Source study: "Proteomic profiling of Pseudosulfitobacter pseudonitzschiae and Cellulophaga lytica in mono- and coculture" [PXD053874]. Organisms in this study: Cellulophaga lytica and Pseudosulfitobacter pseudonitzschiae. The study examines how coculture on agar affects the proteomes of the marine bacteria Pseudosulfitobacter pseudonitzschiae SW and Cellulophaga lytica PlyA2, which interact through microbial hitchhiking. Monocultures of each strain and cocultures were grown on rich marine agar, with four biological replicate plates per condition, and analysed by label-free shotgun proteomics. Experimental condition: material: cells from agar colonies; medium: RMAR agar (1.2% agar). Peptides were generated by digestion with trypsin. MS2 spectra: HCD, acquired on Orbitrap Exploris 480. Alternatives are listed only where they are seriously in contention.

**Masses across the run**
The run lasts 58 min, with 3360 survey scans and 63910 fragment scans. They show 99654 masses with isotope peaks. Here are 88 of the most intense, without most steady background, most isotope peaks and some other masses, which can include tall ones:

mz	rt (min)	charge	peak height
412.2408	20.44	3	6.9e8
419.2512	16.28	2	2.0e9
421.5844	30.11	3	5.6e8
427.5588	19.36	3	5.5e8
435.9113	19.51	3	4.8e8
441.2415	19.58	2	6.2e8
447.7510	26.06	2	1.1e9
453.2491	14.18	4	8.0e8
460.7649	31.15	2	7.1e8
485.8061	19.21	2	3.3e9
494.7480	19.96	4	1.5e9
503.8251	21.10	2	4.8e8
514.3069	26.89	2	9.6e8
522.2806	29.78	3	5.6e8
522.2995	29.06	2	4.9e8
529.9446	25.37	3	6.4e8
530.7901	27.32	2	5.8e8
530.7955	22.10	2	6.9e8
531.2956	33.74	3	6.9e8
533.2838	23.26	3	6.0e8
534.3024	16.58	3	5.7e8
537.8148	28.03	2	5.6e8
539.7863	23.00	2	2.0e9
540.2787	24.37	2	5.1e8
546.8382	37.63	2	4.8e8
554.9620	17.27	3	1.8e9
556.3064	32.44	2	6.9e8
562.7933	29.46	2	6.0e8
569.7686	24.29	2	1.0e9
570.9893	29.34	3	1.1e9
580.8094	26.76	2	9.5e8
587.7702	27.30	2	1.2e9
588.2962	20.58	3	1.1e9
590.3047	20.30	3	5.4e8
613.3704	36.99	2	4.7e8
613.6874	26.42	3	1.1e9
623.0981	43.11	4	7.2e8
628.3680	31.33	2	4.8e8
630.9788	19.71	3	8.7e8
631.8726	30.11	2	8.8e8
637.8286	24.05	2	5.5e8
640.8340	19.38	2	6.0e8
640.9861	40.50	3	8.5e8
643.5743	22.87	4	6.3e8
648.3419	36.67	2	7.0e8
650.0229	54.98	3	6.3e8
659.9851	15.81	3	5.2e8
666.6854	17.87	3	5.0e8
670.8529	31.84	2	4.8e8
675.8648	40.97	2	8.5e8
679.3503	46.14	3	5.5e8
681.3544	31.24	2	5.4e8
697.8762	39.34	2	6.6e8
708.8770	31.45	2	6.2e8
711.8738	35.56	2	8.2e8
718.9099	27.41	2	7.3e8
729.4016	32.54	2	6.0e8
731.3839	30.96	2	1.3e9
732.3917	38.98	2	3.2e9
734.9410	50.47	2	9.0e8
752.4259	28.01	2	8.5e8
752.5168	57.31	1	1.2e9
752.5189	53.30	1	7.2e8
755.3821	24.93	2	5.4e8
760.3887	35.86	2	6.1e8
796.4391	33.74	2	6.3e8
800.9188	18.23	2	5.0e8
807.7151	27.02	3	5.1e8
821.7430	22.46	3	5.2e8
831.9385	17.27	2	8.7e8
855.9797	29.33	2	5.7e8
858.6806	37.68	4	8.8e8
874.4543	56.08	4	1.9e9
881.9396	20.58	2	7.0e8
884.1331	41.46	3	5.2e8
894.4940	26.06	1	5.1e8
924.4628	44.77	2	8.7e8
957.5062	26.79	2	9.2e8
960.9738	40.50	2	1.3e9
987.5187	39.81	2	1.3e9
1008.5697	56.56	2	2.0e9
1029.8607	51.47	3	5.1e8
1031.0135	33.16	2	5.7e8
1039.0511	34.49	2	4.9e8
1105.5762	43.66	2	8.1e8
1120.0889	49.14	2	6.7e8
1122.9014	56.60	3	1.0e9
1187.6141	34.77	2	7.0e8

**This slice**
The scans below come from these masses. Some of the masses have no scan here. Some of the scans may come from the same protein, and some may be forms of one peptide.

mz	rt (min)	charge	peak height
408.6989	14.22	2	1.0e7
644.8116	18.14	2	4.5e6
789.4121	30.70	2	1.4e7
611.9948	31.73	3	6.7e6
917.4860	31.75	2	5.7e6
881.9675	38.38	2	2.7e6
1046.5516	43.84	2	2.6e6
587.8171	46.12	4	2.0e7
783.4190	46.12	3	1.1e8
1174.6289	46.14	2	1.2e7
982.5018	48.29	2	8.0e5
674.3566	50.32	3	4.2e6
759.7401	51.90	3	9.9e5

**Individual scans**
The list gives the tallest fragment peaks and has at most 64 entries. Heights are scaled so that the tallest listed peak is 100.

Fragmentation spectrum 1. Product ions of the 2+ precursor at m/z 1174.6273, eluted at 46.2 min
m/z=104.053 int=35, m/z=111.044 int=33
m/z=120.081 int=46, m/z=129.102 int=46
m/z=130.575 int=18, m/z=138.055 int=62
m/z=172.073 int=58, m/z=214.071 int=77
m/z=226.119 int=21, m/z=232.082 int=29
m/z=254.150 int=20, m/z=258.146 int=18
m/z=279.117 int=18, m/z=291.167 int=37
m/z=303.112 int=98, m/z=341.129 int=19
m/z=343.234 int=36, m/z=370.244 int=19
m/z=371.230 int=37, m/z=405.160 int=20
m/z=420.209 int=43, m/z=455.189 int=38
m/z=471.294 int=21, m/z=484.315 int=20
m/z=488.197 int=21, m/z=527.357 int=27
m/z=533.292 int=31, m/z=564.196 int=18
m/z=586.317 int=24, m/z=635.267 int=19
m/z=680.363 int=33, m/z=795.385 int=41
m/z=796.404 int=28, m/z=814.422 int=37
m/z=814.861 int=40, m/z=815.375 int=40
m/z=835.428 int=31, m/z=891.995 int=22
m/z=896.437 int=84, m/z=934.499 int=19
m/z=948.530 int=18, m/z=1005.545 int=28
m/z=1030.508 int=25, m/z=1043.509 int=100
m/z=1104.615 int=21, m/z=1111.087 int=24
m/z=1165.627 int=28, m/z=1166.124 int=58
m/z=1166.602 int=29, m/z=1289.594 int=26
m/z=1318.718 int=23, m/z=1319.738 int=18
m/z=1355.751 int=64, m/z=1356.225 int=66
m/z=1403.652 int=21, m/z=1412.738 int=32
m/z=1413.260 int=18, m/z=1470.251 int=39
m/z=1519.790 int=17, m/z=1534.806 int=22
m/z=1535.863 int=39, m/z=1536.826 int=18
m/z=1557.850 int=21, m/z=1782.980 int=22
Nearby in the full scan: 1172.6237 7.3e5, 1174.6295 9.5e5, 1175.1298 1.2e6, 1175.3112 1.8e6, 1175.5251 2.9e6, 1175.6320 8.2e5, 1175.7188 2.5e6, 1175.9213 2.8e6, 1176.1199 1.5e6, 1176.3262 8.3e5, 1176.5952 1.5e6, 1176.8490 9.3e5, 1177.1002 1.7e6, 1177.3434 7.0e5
Ion assignments: 1166.124: parent-NH3 2+, 129.102: y1-H2O, 814.422: b8, 533.292: y5, 835.428: y7, 1005.545: y9, 796.404: b8-H2O, 1165.627: parent-H2O 2+, 1030.508: b10, 586.317: b6, 1318.718: y12, 1534.806: y14, 471.294: b5, 1104.615: y10, 370.244: b4, 934.499: y8
Peptide matches:
  AGKLTDEVTDTLVAVC[+71.0371]KDLSAK (probable, 90%)
Source protein: ATP synthase subunit alpha (atpA, F0RHV5)

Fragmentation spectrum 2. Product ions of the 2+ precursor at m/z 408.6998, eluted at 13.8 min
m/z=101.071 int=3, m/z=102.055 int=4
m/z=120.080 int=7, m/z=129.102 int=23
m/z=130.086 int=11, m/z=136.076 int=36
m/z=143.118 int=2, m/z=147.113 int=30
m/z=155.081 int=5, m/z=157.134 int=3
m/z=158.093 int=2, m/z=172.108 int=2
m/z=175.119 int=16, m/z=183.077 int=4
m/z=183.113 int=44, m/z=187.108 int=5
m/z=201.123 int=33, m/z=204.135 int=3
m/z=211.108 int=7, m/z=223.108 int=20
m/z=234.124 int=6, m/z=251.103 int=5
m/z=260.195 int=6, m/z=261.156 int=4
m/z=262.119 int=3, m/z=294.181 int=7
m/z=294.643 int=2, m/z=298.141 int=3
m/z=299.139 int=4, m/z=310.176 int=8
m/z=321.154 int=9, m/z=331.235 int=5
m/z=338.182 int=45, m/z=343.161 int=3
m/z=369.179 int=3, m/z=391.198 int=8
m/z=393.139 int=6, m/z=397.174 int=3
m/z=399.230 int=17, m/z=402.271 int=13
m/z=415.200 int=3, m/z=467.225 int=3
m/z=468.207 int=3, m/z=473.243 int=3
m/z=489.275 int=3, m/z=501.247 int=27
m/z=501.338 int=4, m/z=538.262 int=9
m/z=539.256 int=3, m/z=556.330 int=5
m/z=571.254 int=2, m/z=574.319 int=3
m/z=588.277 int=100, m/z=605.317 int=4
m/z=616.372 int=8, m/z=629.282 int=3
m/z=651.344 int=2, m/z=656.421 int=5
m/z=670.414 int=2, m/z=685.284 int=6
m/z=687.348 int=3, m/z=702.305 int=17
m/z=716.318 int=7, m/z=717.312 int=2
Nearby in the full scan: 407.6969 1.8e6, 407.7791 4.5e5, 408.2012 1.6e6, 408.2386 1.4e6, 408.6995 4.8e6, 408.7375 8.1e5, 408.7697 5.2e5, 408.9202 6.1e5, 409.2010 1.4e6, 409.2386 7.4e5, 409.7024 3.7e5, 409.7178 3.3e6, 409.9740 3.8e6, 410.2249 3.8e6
Ion assignments: no ion series assigned
Peptide matches: no peptide assigned

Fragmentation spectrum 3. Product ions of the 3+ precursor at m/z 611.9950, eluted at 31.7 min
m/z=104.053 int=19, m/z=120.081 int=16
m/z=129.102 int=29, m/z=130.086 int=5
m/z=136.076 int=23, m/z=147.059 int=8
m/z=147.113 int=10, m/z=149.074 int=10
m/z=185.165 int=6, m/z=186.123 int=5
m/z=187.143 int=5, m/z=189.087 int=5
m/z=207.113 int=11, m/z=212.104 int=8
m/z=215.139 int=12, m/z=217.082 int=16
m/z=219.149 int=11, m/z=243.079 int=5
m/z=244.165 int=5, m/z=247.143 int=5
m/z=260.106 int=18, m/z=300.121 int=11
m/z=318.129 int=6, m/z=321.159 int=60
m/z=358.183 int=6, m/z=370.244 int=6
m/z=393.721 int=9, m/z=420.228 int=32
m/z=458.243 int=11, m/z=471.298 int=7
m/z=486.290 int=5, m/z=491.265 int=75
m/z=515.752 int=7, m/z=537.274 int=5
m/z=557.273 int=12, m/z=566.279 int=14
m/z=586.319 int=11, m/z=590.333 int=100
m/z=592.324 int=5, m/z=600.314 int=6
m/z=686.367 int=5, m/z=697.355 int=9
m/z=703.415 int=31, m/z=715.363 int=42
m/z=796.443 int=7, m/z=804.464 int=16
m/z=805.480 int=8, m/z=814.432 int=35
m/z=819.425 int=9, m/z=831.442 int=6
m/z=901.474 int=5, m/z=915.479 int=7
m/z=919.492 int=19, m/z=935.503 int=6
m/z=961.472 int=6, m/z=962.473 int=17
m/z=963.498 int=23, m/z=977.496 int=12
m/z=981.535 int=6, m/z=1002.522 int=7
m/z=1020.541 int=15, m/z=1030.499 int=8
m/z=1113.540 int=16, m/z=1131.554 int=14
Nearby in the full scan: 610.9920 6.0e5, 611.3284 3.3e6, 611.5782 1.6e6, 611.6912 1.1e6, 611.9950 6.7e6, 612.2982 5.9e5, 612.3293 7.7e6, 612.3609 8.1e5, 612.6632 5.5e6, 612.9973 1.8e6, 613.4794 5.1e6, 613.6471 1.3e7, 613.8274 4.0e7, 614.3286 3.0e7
Against scan 1, this peptide measures about 514.28 Da lighter. Shared peaks include scan 1's b4, b5, b6, b8 and b10. Shifted by that mass: scan 1's y7 to 321.159 (y2 here), y8 to 420.228 (y3 here), y9 to 491.265 (y4 here), y10 to 590.333 (y5 here), y14 to 1020.541 (y9 here).
Ion assignments: 590.333: y5, 491.265: y4, 321.159: y2, 715.363: b7, 814.432: b8, 420.228: y3, 703.415: y6, 129.102: y1-H2O, 919.492: y8, 120.081: b3-H2O 2+, 217.082: internal TD, 804.464: y7, 1113.540: b11-H2O, 1020.541: y9, 566.279: b11 2+, 1131.554: b11, 557.273: b11-H2O 2+, 215.139: internal LT, 586.319: b6, 300.121: internal TDT-H2O, 458.243: b9 2+, 147.113: y1, 697.355: b7-H2O, 1030.499: b10, 915.479: b9, 471.298: b5, 1002.522: y9-H2O, 515.752: b10 2+, 318.129: internal TDT, 370.244: b4, 358.183: b7 2+, 187.143: internal LT-CO, 901.474: y8-H2O, 130.086: y1-NH3, 189.087: internal TD-CO, 186.123: internal GK
Peptide matches:
  AGKLTDEVTDTLVAVC[+71.0371]K (probable, 90%)
Source protein: ATP synthase subunit alpha (atpA, F0RHV5)

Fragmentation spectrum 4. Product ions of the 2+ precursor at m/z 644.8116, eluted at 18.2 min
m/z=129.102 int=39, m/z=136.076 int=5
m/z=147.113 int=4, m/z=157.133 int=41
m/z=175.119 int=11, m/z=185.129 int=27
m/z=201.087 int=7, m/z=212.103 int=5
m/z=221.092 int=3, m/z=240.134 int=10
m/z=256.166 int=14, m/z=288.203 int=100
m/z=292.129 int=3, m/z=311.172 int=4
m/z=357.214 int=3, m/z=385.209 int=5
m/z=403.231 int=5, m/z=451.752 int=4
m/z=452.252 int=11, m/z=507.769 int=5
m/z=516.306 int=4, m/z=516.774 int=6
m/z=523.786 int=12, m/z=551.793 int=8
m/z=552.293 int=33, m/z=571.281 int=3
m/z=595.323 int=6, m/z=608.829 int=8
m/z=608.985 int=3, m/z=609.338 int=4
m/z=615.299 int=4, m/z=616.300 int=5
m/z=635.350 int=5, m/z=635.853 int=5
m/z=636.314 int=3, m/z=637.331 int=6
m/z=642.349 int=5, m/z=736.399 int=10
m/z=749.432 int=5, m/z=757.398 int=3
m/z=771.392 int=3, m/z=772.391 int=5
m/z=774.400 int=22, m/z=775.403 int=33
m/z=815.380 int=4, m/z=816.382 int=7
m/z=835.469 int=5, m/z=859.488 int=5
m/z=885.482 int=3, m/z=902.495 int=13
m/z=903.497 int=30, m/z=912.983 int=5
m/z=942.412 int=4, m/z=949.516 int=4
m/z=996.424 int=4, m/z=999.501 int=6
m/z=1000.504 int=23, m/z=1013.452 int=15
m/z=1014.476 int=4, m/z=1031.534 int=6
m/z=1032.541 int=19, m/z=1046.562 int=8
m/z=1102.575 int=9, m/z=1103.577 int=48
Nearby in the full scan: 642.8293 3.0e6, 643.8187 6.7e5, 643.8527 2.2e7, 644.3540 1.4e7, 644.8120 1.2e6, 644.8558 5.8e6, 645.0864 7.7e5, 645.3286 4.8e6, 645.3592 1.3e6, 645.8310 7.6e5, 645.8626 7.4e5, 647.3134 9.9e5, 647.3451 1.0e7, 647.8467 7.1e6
Ion assignments: no ion series assigned
Peptide matches: no reliable match
Seems to contain ions of: AIAEKEEIDIR, charge 2, m/z 643.85; its peaks: 175.119: y1, 185.129: b2, 256.166: b3, 288.203: y2, 385.209: b4, 403.231: y3, 642.349: b6, 771.392: b7, 774.400: y6, 902.495: y7, 999.501: b9, 1031.534: y8, 1102.575: y9

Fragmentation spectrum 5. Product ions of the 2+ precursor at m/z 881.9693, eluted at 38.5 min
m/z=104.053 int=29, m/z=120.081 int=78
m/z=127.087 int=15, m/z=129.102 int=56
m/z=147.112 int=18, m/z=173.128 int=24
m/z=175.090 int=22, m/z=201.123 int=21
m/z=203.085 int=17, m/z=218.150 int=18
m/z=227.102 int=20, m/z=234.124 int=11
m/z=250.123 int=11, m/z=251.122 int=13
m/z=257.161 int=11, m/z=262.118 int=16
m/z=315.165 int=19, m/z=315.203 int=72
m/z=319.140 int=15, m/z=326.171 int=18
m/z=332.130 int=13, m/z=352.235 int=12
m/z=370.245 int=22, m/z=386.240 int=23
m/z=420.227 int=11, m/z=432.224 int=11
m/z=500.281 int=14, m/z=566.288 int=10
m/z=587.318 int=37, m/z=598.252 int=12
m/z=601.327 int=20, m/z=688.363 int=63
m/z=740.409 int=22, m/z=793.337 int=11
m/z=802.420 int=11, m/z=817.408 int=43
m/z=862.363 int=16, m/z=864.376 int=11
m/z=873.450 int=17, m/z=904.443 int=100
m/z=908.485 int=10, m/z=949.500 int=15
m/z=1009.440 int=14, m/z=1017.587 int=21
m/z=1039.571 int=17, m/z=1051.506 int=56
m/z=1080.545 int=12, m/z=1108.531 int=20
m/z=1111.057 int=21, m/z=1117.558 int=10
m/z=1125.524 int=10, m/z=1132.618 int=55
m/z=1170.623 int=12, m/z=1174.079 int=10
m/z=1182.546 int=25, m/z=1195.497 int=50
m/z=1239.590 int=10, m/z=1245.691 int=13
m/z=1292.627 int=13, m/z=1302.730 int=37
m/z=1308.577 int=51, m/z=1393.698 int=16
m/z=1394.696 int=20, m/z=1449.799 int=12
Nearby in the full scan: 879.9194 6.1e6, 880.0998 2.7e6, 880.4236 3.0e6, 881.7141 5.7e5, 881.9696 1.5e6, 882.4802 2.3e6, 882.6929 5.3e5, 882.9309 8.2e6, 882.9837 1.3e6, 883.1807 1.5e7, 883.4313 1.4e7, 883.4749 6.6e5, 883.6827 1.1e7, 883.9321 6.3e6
Relative to scan 3, the neutral mass is about 71.04 Da lighter. Recurring here: scan 3's b4, b11 2+ and y1. Shifted by that mass: scan 3's y2 to 250.123, y4 to 420.227, y9 to 949.500.
Ion assignments: 129.102: y1-H2O, 370.245: b4, 1394.696: y13 iso1, 147.112: y1, 873.450: parent-NH3 2+, 1393.698: y13, 949.500: y9, 1292.627: y12, 352.235: b4-H2O, 420.227: y4, 257.161: b3, 250.123: y2, 566.288: b11 2+
Peptide matches:
  AGKLTDEVTDTLVAVCK (probable, 85%)
Source protein: ATP synthase subunit alpha (atpA, F0RHV5)

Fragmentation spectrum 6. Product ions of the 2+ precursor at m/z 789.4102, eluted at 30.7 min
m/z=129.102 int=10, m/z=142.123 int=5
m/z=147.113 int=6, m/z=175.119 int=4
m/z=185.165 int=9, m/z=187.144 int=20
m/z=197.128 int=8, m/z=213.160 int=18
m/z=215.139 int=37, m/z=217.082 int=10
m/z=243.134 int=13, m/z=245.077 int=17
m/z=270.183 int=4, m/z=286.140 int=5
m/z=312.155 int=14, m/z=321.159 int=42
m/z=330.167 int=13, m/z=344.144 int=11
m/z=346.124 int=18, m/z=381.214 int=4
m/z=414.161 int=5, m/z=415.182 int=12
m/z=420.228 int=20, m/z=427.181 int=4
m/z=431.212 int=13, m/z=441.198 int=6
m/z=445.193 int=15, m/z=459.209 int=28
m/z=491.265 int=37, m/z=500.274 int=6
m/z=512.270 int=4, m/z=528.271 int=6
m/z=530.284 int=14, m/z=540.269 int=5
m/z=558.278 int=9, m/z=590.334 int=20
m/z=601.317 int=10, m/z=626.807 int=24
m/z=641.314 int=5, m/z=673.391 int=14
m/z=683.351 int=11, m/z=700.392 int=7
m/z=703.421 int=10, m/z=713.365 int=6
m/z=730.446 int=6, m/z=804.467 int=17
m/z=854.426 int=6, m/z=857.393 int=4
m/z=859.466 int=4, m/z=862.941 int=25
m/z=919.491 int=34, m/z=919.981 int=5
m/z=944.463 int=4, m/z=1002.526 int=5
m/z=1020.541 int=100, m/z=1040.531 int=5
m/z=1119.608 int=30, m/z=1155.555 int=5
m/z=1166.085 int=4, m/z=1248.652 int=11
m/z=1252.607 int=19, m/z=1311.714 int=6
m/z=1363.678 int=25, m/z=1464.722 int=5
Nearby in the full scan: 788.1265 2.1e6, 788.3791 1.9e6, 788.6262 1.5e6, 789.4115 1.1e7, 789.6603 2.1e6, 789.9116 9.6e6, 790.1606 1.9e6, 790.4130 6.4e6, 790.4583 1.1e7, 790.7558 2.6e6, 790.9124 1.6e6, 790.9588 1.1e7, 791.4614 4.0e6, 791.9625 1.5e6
Compared with scan 3, this peptide measures about 256.16 Da lighter. Recurring here: scan 3's y2, y3, y4, y5, y6, y7, y8 and y9. Moved by the same mass: scan 3's b5 to 215.139 (b2 here), b6 to 330.167 (b3 here), b7 to 459.209 (b4 here), b8 to 558.278 (b5 here).
Ion assignments: 1020.541: y9, 321.159: y2, 215.139: b2, 491.265: y4, 919.491: y8, 1119.608: y10, 459.209: b4, 1363.678: y12, 420.228: y3, 187.144: a2, 590.334: y5, 213.160: internal LV, 346.124: internal TDE, 245.077: internal DE, 804.467: y7, 445.193: internal TDEV, 312.155: b3-H2O, 530.284: a5, 330.167: b3, 431.212: a4, 1248.652: y11, 344.144: internal DEV, 129.102: y1-H2O, 703.421: y6, 217.082: internal TD, 558.278: b5, 185.165: internal LV-CO, 197.128: b2-H2O, 441.198: b4-H2O, 147.113: y1, 540.269: b5-H2O, 1002.526: y9-H2O, 641.314: b6-H2O, 1464.722: y13, 857.393: b8-H2O, 270.183: internal VAV
Peptide matches:
  LTDEVTDTLVAVC[+71.0371]K (probable, 90%)
Source protein: ATP synthase subunit alpha (atpA, F0RHV5)

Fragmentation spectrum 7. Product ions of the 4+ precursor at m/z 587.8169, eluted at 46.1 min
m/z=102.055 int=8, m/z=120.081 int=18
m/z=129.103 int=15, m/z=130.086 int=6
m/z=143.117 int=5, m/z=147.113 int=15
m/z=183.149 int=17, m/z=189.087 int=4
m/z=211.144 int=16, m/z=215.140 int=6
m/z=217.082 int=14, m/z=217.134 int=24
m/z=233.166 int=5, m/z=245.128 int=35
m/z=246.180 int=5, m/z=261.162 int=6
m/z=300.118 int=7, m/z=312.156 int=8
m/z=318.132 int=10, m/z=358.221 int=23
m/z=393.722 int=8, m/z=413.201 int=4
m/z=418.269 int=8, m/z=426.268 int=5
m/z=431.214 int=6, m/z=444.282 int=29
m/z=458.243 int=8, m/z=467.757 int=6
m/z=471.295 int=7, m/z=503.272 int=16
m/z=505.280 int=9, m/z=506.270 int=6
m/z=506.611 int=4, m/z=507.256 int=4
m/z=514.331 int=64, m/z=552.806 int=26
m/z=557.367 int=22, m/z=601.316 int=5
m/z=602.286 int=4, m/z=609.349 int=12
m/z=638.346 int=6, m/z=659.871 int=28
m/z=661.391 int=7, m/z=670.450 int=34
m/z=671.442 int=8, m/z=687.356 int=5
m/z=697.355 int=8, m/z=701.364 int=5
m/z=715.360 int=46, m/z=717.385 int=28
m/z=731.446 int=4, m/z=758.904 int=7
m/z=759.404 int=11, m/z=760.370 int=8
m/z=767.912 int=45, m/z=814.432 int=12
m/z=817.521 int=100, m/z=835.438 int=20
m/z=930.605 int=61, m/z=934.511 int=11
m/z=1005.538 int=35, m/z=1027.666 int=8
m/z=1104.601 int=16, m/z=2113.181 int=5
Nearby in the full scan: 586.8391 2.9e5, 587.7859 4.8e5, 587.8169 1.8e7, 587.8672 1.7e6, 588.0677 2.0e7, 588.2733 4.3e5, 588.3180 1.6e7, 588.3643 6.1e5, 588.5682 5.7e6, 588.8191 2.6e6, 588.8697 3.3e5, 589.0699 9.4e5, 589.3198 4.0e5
Same neutral mass as scan 1, at another charge and at about the same time. The peaks in common include scan 1's b5, b8, y7, y8, y9 and y10.
Ion assignments: 715.360: b7, 767.912: y14 2+, 1005.538: y9, 659.871: y12 2+, 717.385: y13 2+, 552.806: y10 2+, 835.438: y7, 120.081: b3-H2O 2+, 1104.601: y10, 503.272: y9 2+, 147.113: y1, 129.103: y1-H2O, 814.432: b8, 609.349: y11 2+, 759.404: y14-NH3 2+, 934.511: y8, 318.132: internal TDT, 458.243: b9 2+, 418.269: y4, 102.055: Imm-E, 697.355: b7-H2O, 471.295: b5, 758.904: y14-H2O 2+, 300.118: internal TDT-H2O, 661.391: y6, 431.214: internal TDTL, 467.757: y8 2+, 130.086: y1-NH3
Peptide matches:
  AGKLTDEVTDTLVAVC[+71.0371]KDLSAK (probable, 90%)
Source protein: ATP synthase subunit alpha (atpA, F0RHV5)
Further peaks fit a co-eluting peptide: FPIFILPTVK, charge 2, m/z 587.87; its peaks: 245.128: b2, 246.180: y2, 444.282: y4, 505.280: b4, 557.367: y5, 670.450: y6, 731.446: b6, 817.521: y7, 930.605: y8

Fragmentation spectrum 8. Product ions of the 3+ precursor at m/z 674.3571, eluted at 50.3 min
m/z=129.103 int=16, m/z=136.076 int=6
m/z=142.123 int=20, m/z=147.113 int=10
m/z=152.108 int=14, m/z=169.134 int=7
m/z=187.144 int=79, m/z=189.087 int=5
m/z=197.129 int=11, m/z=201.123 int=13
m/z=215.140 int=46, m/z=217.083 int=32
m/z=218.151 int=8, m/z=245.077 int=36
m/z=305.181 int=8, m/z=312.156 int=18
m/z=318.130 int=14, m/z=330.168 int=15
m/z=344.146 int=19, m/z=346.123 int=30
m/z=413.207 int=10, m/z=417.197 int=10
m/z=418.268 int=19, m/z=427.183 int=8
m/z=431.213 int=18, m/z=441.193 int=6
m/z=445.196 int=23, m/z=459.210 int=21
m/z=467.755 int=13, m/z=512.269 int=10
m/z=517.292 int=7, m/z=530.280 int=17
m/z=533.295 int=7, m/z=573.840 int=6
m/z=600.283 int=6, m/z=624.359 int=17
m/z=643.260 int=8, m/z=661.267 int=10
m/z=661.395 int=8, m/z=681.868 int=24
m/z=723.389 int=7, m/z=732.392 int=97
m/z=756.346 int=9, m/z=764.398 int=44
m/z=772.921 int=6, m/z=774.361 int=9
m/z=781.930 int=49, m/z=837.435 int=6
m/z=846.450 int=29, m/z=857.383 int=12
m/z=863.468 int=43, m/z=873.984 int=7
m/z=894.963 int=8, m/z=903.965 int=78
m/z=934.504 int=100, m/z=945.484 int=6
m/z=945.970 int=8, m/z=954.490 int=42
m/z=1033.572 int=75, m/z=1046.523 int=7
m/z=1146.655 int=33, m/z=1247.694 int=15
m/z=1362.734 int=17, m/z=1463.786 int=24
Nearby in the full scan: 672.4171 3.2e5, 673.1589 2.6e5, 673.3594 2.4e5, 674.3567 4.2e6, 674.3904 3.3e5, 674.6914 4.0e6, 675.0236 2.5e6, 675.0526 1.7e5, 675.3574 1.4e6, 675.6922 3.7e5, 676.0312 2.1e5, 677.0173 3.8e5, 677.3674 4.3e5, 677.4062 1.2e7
Against scan 7, the neutral mass is about 327.19 Da lighter. Recurring here: that scan's y1, y4 and y6.
Ion assignments: 934.504: y9, 732.392: y14 2+, 187.144: a2, 903.965: y17 2+, 1033.572: y10, 781.930: y15 2+, 215.140: b2, 764.398: y7, 863.468: y8, 954.490: y18 2+, 245.077: internal DE, 1146.655: y11, 217.083: internal TD, 346.123: internal TDE, 846.450: y16 2+, 681.868: y13 2+, 1463.786: y14, 445.196: internal TDEV, 459.210: b4, 344.146: internal DEV, 418.268: y4, 312.156: b3-H2O, 431.213: a4, 1362.734: y13, 624.359: y12 2+, 129.103: y1-H2O, 330.168: b3, 1247.694: y12, 318.130: internal TDT, 201.123: y2-NH3, 467.755: y9 2+, 857.383: b8-H2O, 197.129: b2-H2O, 147.113: y1, 417.197: internal VTDT, 756.346: b7-H2O, 774.361: b7, 305.181: y3, 218.151: y2, 945.970: y18-NH3 2+, 894.963: y17-H2O 2+, 661.395: y6, 517.292: y10 2+, 533.295: y5, 723.389: y14-H2O 2+, 837.435: y16-H2O 2+, 441.193: b4-H2O, 945.484: y18-H2O 2+, 573.840: y11 2+, 772.921: y15-H2O 2+, 189.087: internal TD-CO
Peptide matches:
  LTDEVTDTLVAVCKDLSAK (probable, 90%)
Source protein: ATP synthase subunit alpha (atpA, F0RHV5)

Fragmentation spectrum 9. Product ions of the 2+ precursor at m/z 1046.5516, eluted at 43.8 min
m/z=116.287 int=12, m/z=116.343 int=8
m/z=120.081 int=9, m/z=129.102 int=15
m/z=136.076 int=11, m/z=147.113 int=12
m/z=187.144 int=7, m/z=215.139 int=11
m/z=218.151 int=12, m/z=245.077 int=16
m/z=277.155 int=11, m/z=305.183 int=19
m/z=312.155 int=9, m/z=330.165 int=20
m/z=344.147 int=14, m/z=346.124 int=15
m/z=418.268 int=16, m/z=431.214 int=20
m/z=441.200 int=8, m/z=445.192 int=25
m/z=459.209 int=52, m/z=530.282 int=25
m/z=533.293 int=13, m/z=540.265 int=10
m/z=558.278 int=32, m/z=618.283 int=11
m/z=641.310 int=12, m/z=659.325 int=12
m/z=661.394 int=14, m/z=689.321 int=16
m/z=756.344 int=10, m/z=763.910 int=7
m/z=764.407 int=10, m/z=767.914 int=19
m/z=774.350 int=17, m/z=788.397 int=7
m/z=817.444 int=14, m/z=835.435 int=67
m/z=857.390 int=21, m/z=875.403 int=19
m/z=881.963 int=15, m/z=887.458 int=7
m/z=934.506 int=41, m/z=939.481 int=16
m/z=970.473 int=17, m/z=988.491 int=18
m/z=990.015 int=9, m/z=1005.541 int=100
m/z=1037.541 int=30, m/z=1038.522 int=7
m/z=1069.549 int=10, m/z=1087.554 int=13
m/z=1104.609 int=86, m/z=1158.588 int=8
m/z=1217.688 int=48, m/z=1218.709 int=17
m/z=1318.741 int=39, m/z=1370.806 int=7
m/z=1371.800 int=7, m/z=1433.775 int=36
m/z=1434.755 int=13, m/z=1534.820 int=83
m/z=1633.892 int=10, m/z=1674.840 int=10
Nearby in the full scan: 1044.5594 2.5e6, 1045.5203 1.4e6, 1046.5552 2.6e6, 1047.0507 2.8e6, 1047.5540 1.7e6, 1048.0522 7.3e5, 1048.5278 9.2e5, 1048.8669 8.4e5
Against scan 8, this peptide measures about 71.04 Da heavier. Recurring here: that scan's b4, b7, y1, y2, y3, y4, y5 and y6. Shifted by that mass: that scan's y7 to 835.435, y8 to 934.506, y9 to 1005.541, y10 to 1104.609, y11 to 1217.688.
Ion assignments: 1005.541: y9, 1104.609: y10, 1534.820: y14, 835.435: y7, 459.209: b4, 1217.688: y11, 934.506: y8, 1318.741: y12, 1433.775: y13, 558.278: b5, 1037.541: parent-H2O 2+, 530.282: a5, 445.192: internal TDEV, 857.390: b8-H2O, 431.214: a4, 330.165: b3, 875.403: b8, 305.183: y3, 767.914: y14 2+, 988.491: b9, 970.473: b9-H2O, 774.350: b7, 939.481: y17 2+, 418.268: y4, 245.077: internal DE, 129.102: y1-H2O, 346.124: internal TDE, 881.963: y16 2+, 344.147: internal DEV, 661.394: y6, 817.444: y15 2+, 533.293: y5, 1087.554: b10, 641.310: b6-H2O, 218.151: y2, 147.113: y1, 659.325: b6, 215.139: b2, 540.265: b5-H2O, 1633.892: y15, 1674.840: b15, 756.344: b7-H2O, 1069.549: b10-H2O, 312.155: b3-H2O, 990.015: y18 2+, 1158.588: b11, 441.200: b4-H2O, 187.144: a2
Peptide matches:
  LTDEVTDTLVAVC[+71.0371]KDLSAK (probable, 90%)
Source protein: ATP synthase subunit alpha (atpA, F0RHV5)

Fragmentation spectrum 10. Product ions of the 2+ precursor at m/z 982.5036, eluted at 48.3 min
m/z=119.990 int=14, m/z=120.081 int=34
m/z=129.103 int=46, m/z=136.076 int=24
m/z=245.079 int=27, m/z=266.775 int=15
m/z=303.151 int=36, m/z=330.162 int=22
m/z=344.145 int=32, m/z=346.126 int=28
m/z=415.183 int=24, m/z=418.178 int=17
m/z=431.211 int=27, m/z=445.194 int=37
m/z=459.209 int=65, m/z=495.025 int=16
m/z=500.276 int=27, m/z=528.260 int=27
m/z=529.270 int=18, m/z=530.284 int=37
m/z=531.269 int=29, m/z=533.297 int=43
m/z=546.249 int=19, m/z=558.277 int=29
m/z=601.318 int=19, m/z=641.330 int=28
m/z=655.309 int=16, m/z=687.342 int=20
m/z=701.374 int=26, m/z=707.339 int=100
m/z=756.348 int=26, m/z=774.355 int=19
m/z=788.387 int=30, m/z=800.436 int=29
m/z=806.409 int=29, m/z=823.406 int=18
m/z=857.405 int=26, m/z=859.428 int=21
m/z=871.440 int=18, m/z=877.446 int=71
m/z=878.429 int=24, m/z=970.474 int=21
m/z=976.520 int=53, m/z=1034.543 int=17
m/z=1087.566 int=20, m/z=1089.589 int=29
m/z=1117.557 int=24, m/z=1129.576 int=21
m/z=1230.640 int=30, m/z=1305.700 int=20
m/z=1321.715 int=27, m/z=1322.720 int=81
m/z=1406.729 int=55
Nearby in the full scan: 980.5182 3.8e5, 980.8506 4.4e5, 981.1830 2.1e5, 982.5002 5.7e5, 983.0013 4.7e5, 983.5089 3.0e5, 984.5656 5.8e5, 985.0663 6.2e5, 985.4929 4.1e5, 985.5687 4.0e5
Relative to scan 9, the neutral mass is about 128.10 Da lighter. Recurring here: that scan's b3, b4, b5, b7 and b10. Shifted by that mass: scan 9's y6 to 533.297 (y5 here), y7 to 707.339 (y6 here), y8 to 806.409 (y7 here), y9 to 877.446 (y8 here), y10 to 976.520 (y9 here).
Ion assignments: 707.339: y6, 877.446: y8, 459.209: b4, 1406.729: y13, 976.520: y9, 533.297: y5, 530.284: a5, 445.194: internal TDEV, 303.151: internal C[+71.0371]K, 344.145: internal DEV, 788.387: y7-H2O, 806.409: y7, 1089.589: y10, 558.277: b5, 346.126: internal TDE, 431.211: a4, 245.079: internal DE, 756.348: b7-H2O, 857.405: b8-H2O, 330.162: b3, 970.474: b9-H2O, 859.428: y8-H2O, 1087.566: b10, 774.355: b7, 418.178: internal C[+71.0371]KD
Peptide matches:
  LTDEVTDTLVAVC[+71.0371]KDLSA (probable, 90%)
Source protein: ATP synthase subunit alpha (atpA, F0RHV5)

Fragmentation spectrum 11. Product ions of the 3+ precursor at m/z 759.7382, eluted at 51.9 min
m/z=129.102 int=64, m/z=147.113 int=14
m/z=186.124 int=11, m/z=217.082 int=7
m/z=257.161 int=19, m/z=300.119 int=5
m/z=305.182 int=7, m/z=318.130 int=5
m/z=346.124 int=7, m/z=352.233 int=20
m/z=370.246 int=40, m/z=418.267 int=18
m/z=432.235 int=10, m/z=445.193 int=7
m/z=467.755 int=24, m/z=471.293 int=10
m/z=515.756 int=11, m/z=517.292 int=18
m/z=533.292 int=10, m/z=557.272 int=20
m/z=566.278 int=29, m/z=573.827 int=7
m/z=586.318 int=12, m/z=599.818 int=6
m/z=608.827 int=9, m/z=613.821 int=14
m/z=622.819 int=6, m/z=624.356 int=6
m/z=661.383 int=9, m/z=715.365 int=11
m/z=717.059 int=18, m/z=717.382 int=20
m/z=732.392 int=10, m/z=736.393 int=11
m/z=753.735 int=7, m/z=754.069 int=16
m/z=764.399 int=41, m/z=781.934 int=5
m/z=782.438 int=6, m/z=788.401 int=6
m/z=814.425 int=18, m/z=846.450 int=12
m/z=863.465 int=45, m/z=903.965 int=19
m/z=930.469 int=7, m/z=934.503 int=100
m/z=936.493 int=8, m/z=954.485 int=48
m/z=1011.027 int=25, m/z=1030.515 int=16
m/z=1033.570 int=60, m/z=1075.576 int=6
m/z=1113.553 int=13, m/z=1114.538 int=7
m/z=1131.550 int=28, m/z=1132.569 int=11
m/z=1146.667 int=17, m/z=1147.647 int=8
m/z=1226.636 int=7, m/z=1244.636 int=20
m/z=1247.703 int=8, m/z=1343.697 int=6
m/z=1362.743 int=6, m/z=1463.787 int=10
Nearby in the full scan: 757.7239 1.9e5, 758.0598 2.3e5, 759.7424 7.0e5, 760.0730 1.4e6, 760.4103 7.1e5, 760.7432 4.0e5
Relative to scan 7, the neutral mass is about 71.05 Da lighter. The peaks in common include that scan's b5, b7, b8, y1, y4 and y6. Shifted by that mass, divided by the ion's charge: that scan's y7 to 764.399, y8 to 863.465, y8 2+ to 432.235, y9 to 934.503, y9 2+ to 467.755.
Ion assignments: 934.503: y9, 129.102: y1-H2O, 1033.570: y10, 954.485: y18 2+, 863.465: y8, 764.399: y7, 370.246: b4, 566.278: b11 2+, 1131.550: b11, 1011.027: y19 2+, 467.755: y9 2+, 557.272: b11-H2O 2+, 352.233: b4-H2O, 1244.636: b12, 903.965: y17 2+, 257.161: b3, 418.267: y4, 814.425: b8, 517.292: y10 2+, 1146.667: y11, 754.069: parent-NH3 3+, 1030.515: b10, 147.113: y1, 613.821: b12-H2O 2+, 1113.553: b11-H2O, 586.318: b6, 846.450: y16 2+, 515.756: b10 2+, 186.124: internal GK, 715.365: b7, 432.235: y8 2+, 1463.787: y14, 732.392: y14 2+, 533.292: y5, 471.293: b5, 661.383: y6, 1247.703: y12, 346.124: internal TDE, 753.735: parent-H2O 3+, 1114.538: b11-NH3, 217.082: internal TD, 305.182: y3, 1226.636: b12-H2O, 930.469: b18 2+, 573.827: y11 2+, 445.193: internal TDEV, 1362.743: y13, 1343.697: b13, 624.356: y12 2+, 622.819: b12 2+, 782.438: y15 2+ iso1, 300.119: internal TDT-H2O, 318.130: internal TDT, 781.934: y15 2+
Peptide matches:
  AGKLTDEVTDTLVAVCKDLSAK (probable, 90%)
Source protein: ATP synthase subunit alpha (atpA, F0RHV5)

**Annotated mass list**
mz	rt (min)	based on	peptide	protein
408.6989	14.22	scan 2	no label	-
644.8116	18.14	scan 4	no label	-
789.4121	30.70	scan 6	LTDEVTDTLVAVC[+71.0371]K	atpA
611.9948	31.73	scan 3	AGKLTDEVTDTLVAVC[+71.0371]K	atpA
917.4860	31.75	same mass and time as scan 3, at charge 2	AGKLTDEVTDTLVAVC[+71.0371]K	atpA
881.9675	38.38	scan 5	AGKLTDEVTDTLVAVCK	atpA
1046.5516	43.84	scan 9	LTDEVTDTLVAVC[+71.0371]KDLSAK	atpA
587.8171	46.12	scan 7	AGKLTDEVTDTLVAVC[+71.0371]KDLSAK	atpA
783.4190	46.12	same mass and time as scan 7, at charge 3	AGKLTDEVTDTLVAVC[+71.0371]KDLSAK	atpA
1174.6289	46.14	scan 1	AGKLTDEVTDTLVAVC[+71.0371]KDLSAK	atpA
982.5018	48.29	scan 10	LTDEVTDTLVAVC[+71.0371]KDLSA	atpA
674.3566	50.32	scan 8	LTDEVTDTLVAVCKDLSAK	atpA
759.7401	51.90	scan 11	AGKLTDEVTDTLVAVCKDLSAK	atpA

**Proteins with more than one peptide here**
- Scans 1, 3, 5, 6, 7, 8, 9, 10 and 11: 5 peptides of ATP synthase subunit alpha (atpA, F0RHV5). These scans cover residues 502-523 of its 526 residues.